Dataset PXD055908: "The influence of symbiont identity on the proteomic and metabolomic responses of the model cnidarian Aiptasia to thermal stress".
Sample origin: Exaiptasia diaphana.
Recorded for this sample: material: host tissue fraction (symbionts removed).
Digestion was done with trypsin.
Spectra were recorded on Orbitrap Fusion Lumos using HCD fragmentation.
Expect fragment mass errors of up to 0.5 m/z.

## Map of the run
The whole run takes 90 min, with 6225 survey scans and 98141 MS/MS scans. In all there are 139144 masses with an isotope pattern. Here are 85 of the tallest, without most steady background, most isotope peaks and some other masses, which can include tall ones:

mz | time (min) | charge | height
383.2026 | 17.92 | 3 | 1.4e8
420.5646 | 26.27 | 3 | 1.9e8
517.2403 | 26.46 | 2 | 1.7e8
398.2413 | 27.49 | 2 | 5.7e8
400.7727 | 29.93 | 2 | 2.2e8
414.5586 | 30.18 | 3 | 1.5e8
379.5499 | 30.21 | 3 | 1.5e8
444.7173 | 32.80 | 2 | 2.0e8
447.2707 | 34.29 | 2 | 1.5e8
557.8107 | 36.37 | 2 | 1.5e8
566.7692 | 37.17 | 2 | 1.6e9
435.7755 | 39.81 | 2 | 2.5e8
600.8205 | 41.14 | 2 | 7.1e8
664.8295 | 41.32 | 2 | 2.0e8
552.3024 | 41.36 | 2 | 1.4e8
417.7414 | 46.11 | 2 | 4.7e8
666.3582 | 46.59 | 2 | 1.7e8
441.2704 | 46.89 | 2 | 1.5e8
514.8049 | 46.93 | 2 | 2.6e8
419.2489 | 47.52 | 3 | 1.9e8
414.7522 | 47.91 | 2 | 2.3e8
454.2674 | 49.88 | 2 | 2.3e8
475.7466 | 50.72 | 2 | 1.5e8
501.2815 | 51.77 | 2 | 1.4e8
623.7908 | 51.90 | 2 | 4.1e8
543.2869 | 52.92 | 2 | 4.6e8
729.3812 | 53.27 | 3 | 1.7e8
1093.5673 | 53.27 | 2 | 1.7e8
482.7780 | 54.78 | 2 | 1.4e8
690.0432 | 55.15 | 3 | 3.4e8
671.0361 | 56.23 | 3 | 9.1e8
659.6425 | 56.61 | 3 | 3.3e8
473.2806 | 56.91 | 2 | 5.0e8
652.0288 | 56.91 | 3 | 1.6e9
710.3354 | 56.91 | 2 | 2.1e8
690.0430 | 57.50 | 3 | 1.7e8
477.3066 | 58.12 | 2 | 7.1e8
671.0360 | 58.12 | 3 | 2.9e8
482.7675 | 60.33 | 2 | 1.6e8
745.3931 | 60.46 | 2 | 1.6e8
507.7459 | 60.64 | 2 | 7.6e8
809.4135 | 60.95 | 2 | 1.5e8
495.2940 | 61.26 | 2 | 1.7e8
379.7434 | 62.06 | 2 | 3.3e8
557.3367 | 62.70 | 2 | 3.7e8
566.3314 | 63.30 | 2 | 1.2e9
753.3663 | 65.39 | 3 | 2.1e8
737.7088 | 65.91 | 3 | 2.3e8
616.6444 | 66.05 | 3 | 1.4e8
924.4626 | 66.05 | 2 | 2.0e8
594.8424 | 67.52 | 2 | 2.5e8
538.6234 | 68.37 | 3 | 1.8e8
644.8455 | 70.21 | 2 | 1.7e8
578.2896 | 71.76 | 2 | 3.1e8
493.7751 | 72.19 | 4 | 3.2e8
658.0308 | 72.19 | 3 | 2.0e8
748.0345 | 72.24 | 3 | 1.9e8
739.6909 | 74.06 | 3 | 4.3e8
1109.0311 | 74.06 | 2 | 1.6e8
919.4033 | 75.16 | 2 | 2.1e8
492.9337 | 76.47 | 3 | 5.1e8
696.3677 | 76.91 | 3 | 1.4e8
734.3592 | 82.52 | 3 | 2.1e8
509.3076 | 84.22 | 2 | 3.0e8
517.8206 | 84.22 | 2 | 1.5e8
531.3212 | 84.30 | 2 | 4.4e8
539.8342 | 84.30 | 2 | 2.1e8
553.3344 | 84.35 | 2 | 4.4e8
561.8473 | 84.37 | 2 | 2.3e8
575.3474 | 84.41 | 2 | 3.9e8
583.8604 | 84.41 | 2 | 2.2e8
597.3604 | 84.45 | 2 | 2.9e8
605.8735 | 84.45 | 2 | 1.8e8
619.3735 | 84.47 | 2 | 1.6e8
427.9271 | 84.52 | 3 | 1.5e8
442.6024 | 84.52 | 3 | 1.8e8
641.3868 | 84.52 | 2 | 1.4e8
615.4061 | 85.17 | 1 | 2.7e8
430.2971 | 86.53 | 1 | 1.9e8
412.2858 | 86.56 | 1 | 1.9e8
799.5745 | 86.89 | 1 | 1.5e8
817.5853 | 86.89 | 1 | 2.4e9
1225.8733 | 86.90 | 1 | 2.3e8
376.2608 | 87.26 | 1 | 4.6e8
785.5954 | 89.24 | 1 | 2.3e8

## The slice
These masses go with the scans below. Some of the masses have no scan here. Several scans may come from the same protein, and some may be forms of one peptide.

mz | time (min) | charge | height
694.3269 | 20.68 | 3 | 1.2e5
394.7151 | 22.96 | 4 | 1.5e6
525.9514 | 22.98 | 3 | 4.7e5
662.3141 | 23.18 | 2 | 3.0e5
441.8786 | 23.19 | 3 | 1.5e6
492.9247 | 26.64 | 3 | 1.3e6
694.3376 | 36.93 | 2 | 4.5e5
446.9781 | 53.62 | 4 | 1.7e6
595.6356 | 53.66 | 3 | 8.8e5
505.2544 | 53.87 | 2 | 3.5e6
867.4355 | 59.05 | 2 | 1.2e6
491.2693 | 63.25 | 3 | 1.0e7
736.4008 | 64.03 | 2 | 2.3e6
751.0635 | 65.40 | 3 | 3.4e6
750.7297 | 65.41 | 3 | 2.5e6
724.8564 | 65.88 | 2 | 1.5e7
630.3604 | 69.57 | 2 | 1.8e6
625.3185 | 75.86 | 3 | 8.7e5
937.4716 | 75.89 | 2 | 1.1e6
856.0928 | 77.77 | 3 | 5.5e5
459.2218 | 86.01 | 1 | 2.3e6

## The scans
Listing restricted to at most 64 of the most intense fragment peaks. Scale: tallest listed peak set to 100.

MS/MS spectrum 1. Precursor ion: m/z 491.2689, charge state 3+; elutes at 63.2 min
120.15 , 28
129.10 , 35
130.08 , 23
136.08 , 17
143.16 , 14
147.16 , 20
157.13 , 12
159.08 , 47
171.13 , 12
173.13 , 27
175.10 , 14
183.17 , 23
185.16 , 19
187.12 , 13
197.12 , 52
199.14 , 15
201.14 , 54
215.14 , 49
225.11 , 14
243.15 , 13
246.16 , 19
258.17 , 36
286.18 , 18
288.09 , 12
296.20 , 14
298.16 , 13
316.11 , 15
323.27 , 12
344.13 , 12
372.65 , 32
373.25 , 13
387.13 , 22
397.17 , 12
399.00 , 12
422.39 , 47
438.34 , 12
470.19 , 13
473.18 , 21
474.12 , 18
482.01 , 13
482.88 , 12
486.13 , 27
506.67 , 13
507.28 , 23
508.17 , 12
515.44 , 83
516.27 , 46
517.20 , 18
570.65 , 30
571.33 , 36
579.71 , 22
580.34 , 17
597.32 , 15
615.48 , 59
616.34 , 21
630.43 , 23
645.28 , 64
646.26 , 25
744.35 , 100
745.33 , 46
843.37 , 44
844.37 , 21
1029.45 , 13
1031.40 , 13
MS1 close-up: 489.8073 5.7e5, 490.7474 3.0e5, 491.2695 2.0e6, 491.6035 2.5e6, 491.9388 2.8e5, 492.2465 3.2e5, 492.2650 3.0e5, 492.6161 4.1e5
Match: ELAEWVVENVRK
Estimated confidence: confident, 99%
Competing matches: -
Peaks accounted for: y1-H2O 129.10, y1 147.16, imm. W 159.08, a2 215.14, b2-H2O 225.11, b2 243.15, a3 or y2-NH3 286.18, y5++ 323.27, y8+++ 344.13, y6++ 372.65, y9+++ 387.13, y7++ 422.39, y8++ 515.44, y9++ 579.71, y10++ 615.48, y5 645.28, y5 iso1 646.26, y6 744.35, y6 iso1 745.33, y7 843.37, y7 iso1 844.37, y8 1029.45

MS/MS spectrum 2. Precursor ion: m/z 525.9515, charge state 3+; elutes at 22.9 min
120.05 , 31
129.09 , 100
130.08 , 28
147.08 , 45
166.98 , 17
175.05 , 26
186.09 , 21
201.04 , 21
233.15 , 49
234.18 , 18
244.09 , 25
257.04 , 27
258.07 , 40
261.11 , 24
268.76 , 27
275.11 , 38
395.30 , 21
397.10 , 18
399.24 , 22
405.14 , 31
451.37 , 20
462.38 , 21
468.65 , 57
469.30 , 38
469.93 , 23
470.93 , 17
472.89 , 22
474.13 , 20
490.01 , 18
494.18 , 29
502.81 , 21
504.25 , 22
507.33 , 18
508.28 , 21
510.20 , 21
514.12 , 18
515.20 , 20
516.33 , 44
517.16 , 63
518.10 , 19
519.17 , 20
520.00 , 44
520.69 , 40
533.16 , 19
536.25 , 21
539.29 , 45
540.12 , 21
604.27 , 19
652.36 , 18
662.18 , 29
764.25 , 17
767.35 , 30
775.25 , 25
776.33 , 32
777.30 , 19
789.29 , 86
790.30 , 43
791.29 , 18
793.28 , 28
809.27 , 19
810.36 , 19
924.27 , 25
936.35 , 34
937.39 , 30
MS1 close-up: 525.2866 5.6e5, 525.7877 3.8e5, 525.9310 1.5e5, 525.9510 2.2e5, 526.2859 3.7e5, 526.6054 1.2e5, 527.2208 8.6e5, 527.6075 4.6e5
Match: RVVLAIDGSEHSHR
Estimated confidence: confident, 99%
Competing matches: -
Peaks accounted for: a1 129.09, y1 175.05, y4++ 268.76, y3 399.24, y7++ 405.14, y9++ or y4-NH3 519.17, parent-H2O+++ 520.00, b10++ 520.69, y4 536.25, b5 539.29, b5 iso1 540.12, b6 652.36, b7 767.35, y7 809.27, y8 924.27

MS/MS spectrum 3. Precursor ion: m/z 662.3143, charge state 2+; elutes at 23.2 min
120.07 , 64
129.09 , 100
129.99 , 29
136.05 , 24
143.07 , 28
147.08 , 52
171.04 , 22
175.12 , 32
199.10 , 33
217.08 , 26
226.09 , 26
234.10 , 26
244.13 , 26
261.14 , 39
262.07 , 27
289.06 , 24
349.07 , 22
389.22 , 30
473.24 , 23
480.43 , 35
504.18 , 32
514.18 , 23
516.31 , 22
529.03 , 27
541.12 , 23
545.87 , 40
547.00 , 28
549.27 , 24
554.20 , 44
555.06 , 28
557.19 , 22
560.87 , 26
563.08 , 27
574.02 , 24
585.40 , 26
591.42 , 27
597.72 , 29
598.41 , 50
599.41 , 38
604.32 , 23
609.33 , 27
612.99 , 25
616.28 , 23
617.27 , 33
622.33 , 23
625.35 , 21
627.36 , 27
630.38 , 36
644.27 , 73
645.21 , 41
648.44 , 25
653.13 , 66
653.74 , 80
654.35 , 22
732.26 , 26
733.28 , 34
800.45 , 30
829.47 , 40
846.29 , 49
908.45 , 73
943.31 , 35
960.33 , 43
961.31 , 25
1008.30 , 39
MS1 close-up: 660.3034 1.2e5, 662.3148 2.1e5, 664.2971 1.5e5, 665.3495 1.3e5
Match: ESFNNDLDKNK
Estimated confidence: confident, 99%
Competing matches: -
Peaks accounted for: imm. F 120.07, y1-H2O 129.09, y1 147.08, b2 217.08, y2-NH3 244.13, y2 261.14, y3 389.22, y4 504.18, y9++ 554.20, b5-H2O 574.02, y10++ 597.72, y5 617.27, parent-H2O++ 653.13, y6 732.26, y7 846.29, y8 960.33, y8 iso1 961.31

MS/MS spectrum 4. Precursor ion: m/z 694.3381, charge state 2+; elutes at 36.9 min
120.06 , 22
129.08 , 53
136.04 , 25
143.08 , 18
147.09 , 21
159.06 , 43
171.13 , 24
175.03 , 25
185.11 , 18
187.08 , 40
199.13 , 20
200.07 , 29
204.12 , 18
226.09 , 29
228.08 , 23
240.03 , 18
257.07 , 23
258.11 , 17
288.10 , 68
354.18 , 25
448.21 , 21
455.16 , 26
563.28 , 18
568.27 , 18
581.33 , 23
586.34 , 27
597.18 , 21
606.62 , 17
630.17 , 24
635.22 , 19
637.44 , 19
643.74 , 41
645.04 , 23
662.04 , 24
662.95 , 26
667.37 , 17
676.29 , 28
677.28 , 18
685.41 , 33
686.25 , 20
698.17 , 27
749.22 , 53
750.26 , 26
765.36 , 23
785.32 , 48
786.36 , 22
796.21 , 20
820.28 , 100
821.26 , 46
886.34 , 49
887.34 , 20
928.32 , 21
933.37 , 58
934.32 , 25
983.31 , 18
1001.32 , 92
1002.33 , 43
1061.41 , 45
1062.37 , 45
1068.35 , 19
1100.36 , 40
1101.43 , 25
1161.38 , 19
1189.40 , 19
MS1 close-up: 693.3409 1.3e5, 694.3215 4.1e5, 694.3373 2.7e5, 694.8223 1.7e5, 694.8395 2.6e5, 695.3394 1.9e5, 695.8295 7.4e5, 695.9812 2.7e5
Match: TPQQIAGEDC(+57.02)IR
Estimated confidence: confident, 99%
Competing matches: -
Peaks accounted for: a2 171.13, y1 175.03, b2 199.13, y2 288.10, y3 448.21, b4 455.16, y4 563.28, b5 568.27, y11++ 643.74, parent-H2O++ 685.41, y6 749.22, y6 iso1 750.26, y7 820.28, y7 iso1 821.26, y8 933.37, y8 iso1 934.32, y9 1061.41, b10 1100.36, b10 iso1 1101.43, y10 1189.40

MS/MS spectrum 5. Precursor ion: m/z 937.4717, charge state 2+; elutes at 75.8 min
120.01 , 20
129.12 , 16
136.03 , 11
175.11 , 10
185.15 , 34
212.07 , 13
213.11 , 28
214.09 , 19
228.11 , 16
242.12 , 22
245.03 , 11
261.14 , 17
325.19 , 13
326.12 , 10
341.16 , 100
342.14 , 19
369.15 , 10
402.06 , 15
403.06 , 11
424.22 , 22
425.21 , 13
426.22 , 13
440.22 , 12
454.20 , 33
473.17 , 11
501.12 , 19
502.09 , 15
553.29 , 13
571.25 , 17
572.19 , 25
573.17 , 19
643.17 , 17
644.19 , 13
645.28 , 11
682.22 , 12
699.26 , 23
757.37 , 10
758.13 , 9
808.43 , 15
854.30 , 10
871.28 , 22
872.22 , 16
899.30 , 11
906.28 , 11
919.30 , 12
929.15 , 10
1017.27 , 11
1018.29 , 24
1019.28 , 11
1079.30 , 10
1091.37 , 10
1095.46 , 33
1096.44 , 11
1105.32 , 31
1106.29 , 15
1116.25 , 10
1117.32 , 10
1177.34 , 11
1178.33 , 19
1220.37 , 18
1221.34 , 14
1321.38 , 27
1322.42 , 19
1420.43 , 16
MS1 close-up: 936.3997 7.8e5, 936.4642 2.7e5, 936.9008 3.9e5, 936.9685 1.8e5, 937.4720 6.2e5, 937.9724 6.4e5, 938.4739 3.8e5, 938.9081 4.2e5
Match: IVQLVTDSFGDQFYNK
Estimated confidence: confident, 99%
Competing matches: -
Peaks accounted for: imm. F 120.01, y1-H2O 129.12, imm. Y 136.03, a2 185.15, b2 213.11, y2 261.14, b3 341.16, y3 424.22, b4 454.20, b5 553.29, y4 571.25, y5-NH3 682.22, y5 699.26, y7-NH3 854.30, y7 871.28, y8 1018.29, y8 iso1 1019.28, y9 1105.32, y9 iso1 1106.29, y10 1220.37, y10 iso1 1221.34, y11 1321.38, y11 iso1 1322.42, y12 1420.43

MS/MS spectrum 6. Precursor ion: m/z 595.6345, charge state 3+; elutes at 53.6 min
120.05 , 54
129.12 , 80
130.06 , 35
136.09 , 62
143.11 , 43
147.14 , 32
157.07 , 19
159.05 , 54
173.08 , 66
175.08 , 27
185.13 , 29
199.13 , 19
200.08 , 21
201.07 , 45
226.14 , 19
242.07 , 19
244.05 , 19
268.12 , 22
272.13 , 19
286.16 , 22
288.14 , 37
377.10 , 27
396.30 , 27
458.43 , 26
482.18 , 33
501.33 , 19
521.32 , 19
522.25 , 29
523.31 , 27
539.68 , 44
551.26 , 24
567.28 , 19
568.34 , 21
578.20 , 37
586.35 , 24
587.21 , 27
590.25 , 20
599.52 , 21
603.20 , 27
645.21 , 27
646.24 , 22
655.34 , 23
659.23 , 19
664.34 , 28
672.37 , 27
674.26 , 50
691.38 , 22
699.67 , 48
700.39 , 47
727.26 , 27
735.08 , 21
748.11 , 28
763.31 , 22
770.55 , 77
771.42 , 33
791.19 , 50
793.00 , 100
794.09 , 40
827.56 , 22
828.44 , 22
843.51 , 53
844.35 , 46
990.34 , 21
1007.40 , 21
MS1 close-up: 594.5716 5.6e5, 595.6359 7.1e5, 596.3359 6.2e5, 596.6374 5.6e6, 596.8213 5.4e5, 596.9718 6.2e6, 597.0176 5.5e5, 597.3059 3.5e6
Match: VTWAEFEKDQEKFK
Estimated confidence: confident, 99%
Competing matches: -
Peaks accounted for: imm. F 120.05, y1-H2O 129.12, y1 147.14, imm. W 159.05, a2 173.08, b2 201.07, y4 551.26, b5 587.21, y10++ 664.34, y11++ 699.67, y12++ 793.00, y13++ 843.51

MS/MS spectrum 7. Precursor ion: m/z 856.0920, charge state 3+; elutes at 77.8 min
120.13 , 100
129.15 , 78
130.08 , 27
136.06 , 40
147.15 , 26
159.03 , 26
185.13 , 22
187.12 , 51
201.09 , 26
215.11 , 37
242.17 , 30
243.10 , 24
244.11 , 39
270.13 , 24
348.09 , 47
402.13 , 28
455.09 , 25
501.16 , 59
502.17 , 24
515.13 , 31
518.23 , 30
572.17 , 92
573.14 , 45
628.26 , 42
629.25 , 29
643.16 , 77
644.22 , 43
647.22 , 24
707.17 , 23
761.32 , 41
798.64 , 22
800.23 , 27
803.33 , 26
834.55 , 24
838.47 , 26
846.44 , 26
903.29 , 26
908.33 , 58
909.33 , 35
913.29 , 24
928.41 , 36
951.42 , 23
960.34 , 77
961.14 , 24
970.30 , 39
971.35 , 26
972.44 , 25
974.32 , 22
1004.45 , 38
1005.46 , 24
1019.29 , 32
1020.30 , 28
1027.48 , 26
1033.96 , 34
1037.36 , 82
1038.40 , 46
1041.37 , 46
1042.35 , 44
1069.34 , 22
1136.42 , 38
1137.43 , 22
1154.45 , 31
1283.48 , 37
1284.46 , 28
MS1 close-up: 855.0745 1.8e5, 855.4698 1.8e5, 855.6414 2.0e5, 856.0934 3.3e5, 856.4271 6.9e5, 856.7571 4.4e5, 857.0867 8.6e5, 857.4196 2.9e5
Match: IKPEIDSEELEFVEFNEGISNK
Estimated confidence: confident, 99%
Competing matches: -
Peaks accounted for: imm. F 120.13, b2 242.17, y3 348.09, y8++ 455.09, y5 518.23, y6 647.22, y7 761.32, b15++ 903.29, y8 908.33, y8 iso1 909.33, b16-H2O++ 951.42, b16++ 960.34, y9 1037.36, y9 iso1 1038.40, b9 1041.37, y10 1136.42, b10 1154.45, y11 or b11 1283.48

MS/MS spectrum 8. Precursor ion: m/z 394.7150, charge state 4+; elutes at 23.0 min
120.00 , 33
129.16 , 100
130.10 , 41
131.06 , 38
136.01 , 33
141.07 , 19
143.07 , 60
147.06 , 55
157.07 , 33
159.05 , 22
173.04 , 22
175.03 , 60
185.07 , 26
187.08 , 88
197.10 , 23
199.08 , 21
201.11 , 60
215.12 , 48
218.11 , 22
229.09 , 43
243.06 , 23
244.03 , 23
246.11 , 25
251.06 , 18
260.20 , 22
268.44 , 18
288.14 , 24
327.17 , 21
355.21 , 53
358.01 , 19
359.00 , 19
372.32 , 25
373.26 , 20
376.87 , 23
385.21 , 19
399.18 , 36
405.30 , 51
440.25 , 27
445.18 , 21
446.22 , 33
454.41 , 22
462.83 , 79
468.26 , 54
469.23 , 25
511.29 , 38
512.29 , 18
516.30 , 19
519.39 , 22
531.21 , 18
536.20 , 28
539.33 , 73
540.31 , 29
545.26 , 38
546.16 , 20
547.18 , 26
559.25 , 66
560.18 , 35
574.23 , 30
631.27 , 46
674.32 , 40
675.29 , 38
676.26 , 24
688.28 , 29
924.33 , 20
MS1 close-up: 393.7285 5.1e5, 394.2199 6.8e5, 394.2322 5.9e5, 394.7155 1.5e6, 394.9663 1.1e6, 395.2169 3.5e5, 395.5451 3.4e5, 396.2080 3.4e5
The same neutral mass as scan 2, at another charge and at about the same time. Recurring here: scan 2's b5, y1, y3, y4, y7++ and y8.
Match: RVVLAIDGSEHSHR
Estimated confidence: confident, 99%
Competing matches: -
Peaks accounted for: y1-H2O 157.07, y1 175.03, a3 or b6++ 327.17, b3 355.21, y6++ 376.87, y3 399.18, y7++ 405.30, y8++ 462.83, b4 468.26, y9++ 519.39, y4 536.20, b5 539.33, b5 iso1 540.31, y8 924.33

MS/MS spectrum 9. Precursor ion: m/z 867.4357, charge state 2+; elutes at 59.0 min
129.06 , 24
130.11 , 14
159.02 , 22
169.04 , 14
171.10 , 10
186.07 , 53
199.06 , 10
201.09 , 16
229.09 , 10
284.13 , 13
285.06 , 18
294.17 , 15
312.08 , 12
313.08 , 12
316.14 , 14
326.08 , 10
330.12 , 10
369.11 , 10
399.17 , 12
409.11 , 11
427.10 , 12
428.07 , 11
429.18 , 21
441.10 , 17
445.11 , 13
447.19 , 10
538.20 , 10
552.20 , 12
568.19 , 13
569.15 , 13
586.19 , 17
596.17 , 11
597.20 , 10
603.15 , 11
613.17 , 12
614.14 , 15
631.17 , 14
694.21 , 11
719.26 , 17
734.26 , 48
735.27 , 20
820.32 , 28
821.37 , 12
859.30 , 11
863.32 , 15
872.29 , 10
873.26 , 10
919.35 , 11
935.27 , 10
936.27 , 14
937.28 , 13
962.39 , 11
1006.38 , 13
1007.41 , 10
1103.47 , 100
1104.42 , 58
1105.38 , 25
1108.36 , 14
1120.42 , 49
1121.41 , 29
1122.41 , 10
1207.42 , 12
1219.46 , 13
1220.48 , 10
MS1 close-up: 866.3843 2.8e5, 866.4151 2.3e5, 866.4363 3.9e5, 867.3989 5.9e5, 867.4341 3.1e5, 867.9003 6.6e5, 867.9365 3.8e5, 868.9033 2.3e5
Match: GQVTEVGTVEPVEDFK
Estimated confidence: confident, 99%
Competing matches: -
Peaks accounted for: y1-H2O 129.06, b2-NH3 169.04, b2 186.07, b3 285.06, y2 294.17, b4-NH3 369.11, y3 409.11, y4 538.20, a6 586.19, b6-H2O 596.17, b6 614.14, y6 734.26, y6 iso1 735.27, y7 863.32, y8 962.39, y10-NH3 1103.47, y10-NH3 iso1 1104.42, y10 1120.42, y10 iso1 1121.41, y11 1219.46, y11 iso1 1220.48

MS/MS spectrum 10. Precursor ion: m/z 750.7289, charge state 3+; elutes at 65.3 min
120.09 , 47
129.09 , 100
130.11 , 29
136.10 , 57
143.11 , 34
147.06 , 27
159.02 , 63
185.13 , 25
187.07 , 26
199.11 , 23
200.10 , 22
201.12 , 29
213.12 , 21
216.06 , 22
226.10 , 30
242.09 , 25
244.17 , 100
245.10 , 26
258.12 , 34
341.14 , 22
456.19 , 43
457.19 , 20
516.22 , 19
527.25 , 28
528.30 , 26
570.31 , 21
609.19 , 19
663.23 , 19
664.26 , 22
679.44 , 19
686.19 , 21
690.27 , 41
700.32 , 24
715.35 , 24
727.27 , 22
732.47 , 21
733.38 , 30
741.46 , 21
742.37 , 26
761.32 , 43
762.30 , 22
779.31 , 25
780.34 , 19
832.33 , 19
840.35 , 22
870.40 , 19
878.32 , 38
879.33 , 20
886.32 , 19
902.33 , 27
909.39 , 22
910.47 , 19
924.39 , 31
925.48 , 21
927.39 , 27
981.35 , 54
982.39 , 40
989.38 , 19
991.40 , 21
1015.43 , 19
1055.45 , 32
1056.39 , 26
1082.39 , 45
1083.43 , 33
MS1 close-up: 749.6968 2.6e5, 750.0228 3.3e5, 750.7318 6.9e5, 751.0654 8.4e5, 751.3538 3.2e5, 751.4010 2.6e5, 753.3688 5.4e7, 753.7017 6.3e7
Match: IKTPTGELSQITGYAYAPDPK
Estimated confidence: confident, 99%
Competing matches: -
Peaks accounted for: y1-H2O 129.09, imm. Y 136.10, y1 147.06, y2-H2O 226.10, b2 242.09, y2 244.17, y3-H2O 341.14, y4 456.19, y5 527.25, a6 570.31, b13++ 664.26, y6 690.27, b7 727.27, y7 761.32, b8 840.35, b9-H2O 909.39, y8 924.39, y8 iso1 925.48, b9 927.39, y9 981.35, y9 iso1 982.39, b10 1055.45, b10 iso1 1056.39, y10 1082.39, y10 iso1 1083.43

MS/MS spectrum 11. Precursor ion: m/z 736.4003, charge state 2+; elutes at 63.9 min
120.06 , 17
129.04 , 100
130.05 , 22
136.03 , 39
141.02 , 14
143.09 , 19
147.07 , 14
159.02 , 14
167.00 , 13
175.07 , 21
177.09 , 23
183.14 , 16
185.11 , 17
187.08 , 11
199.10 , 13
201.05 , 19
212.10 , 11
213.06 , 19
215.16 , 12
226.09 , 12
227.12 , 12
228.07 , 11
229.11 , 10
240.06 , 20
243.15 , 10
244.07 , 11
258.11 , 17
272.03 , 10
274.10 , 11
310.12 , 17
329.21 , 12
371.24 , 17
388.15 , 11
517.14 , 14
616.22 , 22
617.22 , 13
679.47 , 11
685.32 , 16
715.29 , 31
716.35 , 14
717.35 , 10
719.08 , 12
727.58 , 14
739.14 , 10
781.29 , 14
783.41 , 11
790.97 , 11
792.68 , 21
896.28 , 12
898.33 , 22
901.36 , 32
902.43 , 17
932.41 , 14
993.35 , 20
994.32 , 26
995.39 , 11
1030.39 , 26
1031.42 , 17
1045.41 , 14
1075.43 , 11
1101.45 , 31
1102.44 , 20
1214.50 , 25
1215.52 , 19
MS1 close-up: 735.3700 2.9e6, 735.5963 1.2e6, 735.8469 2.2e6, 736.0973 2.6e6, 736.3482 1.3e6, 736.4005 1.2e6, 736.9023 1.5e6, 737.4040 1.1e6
Match: KELAEWVVENVR
Estimated confidence: confident, 99%
Competing matches: -
Peaks accounted for: imm. W 159.02, y1 175.07, b2-H2O 240.06, b2 258.11, y2 274.10, y3 388.15, y4 517.14, y5 616.22, y6 715.29, y6 iso1 716.35, parent-H2O++ 727.58, y7 901.36, y7 iso1 902.43, y8 1030.39, y8 iso1 1031.42, y9 1101.45, y9 iso1 1102.44, y10 1214.50, y10 iso1 1215.52

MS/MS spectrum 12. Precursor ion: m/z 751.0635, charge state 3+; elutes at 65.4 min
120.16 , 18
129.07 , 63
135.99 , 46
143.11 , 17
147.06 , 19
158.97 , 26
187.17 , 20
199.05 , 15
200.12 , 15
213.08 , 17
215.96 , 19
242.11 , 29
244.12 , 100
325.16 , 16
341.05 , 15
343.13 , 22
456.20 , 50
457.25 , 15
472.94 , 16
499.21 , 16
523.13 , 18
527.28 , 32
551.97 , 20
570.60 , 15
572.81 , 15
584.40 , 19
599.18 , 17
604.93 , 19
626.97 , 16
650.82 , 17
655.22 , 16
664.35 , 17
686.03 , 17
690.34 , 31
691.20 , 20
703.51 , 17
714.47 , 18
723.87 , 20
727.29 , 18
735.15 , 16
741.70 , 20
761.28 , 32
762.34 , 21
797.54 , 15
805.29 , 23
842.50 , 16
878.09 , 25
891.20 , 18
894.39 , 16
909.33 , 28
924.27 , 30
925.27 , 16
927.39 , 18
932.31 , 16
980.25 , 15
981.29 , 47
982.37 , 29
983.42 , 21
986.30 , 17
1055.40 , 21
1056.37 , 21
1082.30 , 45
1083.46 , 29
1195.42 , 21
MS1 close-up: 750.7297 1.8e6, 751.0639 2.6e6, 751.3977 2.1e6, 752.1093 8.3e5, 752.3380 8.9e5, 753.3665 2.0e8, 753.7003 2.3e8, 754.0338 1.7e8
Match: IKTPTGELSQITGYAYAPDPK selected as M+1
Estimated confidence: confident, 99%
Competing matches: -
Peaks accounted for: y1-H2O 129.07, imm. Y 135.99, y1 147.06, b2 242.11, y2 244.12, b3-H2O 325.16, y3-H2O 341.05, b3 343.13, y4 456.20, y4 iso1 457.25, b5-H2O 523.13, y5 527.28, y6 690.34, b7 727.29, y7 761.28, b9-H2O 909.33, y8 924.27, y8 iso1 925.27, b9 927.39, y9 981.29, y9 iso1 982.37, b10 1055.40, y10 1082.30, y10 iso1 1083.46, y11 1195.42

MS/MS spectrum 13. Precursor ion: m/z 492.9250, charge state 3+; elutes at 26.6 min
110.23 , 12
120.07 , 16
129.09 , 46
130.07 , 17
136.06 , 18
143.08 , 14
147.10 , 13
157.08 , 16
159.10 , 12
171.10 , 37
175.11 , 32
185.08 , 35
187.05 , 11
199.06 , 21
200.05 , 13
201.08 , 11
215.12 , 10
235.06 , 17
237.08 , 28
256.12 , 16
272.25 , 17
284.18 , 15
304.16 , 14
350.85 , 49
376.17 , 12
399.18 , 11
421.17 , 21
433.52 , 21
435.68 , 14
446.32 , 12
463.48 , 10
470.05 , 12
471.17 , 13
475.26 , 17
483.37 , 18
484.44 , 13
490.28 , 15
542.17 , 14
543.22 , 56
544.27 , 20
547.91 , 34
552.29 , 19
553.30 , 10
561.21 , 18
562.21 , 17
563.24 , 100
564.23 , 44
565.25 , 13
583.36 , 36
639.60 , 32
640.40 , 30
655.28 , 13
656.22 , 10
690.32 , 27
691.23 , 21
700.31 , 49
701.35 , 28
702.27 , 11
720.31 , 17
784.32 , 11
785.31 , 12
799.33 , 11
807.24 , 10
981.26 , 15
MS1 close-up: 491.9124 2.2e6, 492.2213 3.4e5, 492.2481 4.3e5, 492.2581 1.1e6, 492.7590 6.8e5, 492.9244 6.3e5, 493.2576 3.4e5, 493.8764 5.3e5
Match: VVLAIDGSEH(+57.02)SHR
Estimated confidence: doubtful, 30%
Competing matches: VVLAIDGSE(+57.02)HSHR (doubtful, 15%)
Positional isomers that this scan does not fully resolve.
Peaks accounted for (first sequence): imm. H 110.23, a2 171.10, y1 175.11, b2 199.06, a3 284.18, y3 399.18, y9++ 547.91, y10++ or b11++ 583.36, y11++ 639.60, y8 981.26

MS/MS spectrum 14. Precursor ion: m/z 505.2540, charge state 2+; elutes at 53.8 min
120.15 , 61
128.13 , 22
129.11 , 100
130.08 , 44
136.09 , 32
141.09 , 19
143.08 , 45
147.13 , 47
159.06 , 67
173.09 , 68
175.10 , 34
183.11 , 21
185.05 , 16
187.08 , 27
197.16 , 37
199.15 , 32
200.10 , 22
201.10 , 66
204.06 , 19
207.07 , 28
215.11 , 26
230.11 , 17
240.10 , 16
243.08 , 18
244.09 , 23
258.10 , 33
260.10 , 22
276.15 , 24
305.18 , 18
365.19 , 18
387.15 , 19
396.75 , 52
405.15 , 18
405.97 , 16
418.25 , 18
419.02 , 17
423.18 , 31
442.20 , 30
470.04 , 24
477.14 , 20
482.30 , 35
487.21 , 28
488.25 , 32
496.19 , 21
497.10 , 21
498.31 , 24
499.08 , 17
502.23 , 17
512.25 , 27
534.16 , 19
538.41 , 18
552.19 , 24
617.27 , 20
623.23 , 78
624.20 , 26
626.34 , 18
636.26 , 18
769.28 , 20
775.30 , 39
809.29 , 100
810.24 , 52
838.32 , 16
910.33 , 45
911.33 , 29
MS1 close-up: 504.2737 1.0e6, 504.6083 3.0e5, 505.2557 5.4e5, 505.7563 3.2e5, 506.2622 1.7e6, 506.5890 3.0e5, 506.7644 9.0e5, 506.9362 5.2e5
Match: VTWAEFEK
Estimated confidence: confident, 99%
Competing matches: -
Peaks accounted for: imm. F 120.15, y1-H2O 129.11, y1 147.13, imm. W 159.06, a2 173.09, b2-H2O 183.11, b2 201.10, y2 276.15, b3 387.15, y3-H2O or y6++ 405.15, y3 423.18, parent-H2O++ 496.19, y4-H2O 534.16, y4 552.19, y5 623.23, y5 iso1 624.20, y6 809.29, y6 iso1 810.24, y7 910.33, y7 iso1 911.33

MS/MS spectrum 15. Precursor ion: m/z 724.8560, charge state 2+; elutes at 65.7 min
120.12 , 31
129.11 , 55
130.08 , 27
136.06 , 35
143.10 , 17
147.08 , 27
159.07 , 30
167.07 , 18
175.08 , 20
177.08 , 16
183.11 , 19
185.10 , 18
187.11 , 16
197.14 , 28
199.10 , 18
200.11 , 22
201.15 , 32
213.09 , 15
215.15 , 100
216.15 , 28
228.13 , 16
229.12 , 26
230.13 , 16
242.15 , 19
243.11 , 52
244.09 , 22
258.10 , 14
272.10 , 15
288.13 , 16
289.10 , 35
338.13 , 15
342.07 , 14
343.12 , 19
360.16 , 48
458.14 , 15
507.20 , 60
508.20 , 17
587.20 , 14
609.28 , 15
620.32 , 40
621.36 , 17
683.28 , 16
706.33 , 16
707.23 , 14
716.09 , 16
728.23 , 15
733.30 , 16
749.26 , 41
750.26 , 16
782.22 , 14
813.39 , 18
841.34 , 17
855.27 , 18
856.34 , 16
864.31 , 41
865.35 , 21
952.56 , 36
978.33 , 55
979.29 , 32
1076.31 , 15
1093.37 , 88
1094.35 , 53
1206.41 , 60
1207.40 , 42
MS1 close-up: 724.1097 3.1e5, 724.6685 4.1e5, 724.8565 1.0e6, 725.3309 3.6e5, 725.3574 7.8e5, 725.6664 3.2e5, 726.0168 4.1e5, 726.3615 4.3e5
Match: EILDNDELFAGGR
Estimated confidence: confident, 99%
Competing matches: -
Peaks accounted for: imm. F 120.12, y1 175.08, a2 215.15, b2 243.11, y3-NH3 272.10, y3 289.10, b3-H2O 338.13, y4-H2O 342.07, y4-NH3 343.12, y4 360.16, y5 507.20, y5 iso1 508.20, y6 620.32, y6 iso1 621.36, b6-NH3 683.28, y7 749.26, y7 iso1 750.26, y8 864.31, y8 iso1 865.35, y9 978.33, y9 iso1 979.29, y10 1093.37, y10 iso1 1094.35, y11 1206.41, y11 iso1 1207.40

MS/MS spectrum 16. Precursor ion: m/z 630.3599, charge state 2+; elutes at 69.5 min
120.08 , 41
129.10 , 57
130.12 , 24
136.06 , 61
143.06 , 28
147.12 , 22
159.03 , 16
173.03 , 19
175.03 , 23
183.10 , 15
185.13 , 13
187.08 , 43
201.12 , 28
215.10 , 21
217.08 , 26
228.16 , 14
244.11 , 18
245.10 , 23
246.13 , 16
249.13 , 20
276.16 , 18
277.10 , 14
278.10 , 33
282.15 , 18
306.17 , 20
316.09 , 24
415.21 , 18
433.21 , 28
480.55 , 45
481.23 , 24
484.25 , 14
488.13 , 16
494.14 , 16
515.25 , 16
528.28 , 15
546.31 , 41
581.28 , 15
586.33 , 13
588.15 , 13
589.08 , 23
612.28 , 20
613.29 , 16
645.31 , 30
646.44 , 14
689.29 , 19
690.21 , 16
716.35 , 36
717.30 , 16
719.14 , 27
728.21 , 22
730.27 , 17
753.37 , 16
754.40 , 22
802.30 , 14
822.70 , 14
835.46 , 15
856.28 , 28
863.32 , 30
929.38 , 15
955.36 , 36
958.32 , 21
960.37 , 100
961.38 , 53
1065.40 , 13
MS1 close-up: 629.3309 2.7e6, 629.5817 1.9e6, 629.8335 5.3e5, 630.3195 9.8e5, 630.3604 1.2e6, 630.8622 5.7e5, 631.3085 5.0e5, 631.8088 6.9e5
Match: LSVPFAVIGSNR
Estimated confidence: confident, 99%
Competing matches: -
Peaks accounted for: imm. F 120.08, a2 173.03, y1 175.03, b2-H2O 183.10, b2 201.12, b3-H2O 282.15, y4 433.21, y9++ 480.55, y5-H2O 528.28, y5 546.31, y6 645.31, y6 iso1 646.44, y7 716.35, y7 iso1 717.30, y8 863.32, y9 960.37, y9 iso1 961.38

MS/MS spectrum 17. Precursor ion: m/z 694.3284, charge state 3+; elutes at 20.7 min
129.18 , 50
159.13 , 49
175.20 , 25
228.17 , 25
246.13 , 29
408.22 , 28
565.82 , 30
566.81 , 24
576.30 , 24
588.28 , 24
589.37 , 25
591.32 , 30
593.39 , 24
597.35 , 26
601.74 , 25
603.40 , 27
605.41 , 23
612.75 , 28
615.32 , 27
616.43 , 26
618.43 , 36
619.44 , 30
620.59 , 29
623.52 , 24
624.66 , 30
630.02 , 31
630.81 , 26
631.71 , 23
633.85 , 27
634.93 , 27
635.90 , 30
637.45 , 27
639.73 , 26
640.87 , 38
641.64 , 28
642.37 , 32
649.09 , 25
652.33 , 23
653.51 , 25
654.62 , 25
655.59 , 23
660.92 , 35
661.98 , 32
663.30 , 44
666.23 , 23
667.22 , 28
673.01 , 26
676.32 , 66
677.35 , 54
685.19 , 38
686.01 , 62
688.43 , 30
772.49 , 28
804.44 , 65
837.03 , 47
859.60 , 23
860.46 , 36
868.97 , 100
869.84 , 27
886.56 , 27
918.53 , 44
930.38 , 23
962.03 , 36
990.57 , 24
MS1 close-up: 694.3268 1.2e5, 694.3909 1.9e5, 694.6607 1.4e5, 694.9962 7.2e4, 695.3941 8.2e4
Match: TGSVESDFKHADQM(+15.99)KQEK
Estimated confidence: fairly confident, 95%
Competing matches: -
Peaks accounted for: y1-H2O 129.18, b2 159.13, b3-H2O 228.17, b3 246.13, y9++ 565.82, y15+++ 612.75, y10++ 630.02, y17+++ 660.92, b7 676.32, parent-H2O+++ 688.43, y13++ 804.44, y14++ 868.97, y15++ 918.53, y16++ 962.03, y17++ 990.57

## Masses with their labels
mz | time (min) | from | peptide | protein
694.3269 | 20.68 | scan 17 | TGSVESDFKHADQM(+15.99)KQEK | Reticulocalbin-3 (A0A913XEB8)
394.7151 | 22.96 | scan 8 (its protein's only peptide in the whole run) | RVVLAIDGSEHSHR | UspA domain-containing protein (A0A913Y4P2) (rests on one peptide)
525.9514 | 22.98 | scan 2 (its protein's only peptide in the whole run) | RVVLAIDGSEHSHR | UspA domain-containing protein (A0A913Y4P2) (rests on one peptide)
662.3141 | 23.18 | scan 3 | ESFNNDLDKNK | Reticulocalbin-3 (A0A913XEB8)
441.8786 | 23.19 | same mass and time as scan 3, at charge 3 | ESFNNDLDKNK | Reticulocalbin-3 (A0A913XEB8)
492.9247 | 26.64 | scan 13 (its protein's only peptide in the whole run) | VVLAIDGSEH(+57.02)SHR (only a guess) | UspA domain-containing protein (A0A913Y4P2), if the peptide is right (rests on one peptide)
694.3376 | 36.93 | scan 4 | TPQQIAGEDC(+57.02)IR | ATP-dependent DNA helicase II subunit 2 (A0A913X188)
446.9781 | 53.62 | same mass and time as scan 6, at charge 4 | VTWAEFEKDQEKFK | Reticulocalbin-3 (A0A913XEB8)
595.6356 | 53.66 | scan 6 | VTWAEFEKDQEKFK | Reticulocalbin-3 (A0A913XEB8)
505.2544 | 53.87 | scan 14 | VTWAEFEK | Reticulocalbin-3 (A0A913XEB8)
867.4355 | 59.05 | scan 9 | GQVTEVGTVEPVEDFK | ATP-dependent DNA helicase II subunit 2 (A0A913X188)
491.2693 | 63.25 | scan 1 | ELAEWVVENVRK | Reticulocalbin-3 (A0A913XEB8)
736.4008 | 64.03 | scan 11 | KELAEWVVENVR | Reticulocalbin-3 (A0A913XEB8)
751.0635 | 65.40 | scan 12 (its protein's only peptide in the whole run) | IKTPTGELSQITGYAYAPDPK selected as M+1 | Lipocalin/cytosolic fatty-acid binding domain-containing protein (A0A913X5U9) (rests on one peptide)
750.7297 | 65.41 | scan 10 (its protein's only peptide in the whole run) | IKTPTGELSQITGYAYAPDPK | Lipocalin/cytosolic fatty-acid binding domain-containing protein (A0A913X5U9) (rests on one peptide)
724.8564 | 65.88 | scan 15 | EILDNDELFAGGR | Reticulocalbin-3 (A0A913XEB8)
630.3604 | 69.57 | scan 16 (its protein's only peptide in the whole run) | LSVPFAVIGSNR | Septin (A0A913WTN8) (rests on one peptide)
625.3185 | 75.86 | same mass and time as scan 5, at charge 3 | IVQLVTDSFGDQFYNK | ATP-dependent DNA helicase II subunit 2 (A0A913X188)
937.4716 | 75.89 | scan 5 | IVQLVTDSFGDQFYNK | ATP-dependent DNA helicase II subunit 2 (A0A913X188)
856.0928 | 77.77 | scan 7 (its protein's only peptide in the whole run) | IKPEIDSEELEFVEFNEGISNK | ethanolamine kinase (A0A913WW92) (rests on one peptide)
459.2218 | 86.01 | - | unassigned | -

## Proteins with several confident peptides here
- Scans 1, 3, 6, 11, 14, 15 and 17: 7 peptides of Reticulocalbin-3 (A0A913XEB8). These scans cover residues 96-108, 129-160, 235-245 and 290-302 of its 315 residues.
- Scans 4, 5 and 9: 3 peptides of ATP-dependent DNA helicase II subunit 2 (A0A913X188). These scans cover residues 90-101, 480-495 and 517-532 of its 631 residues.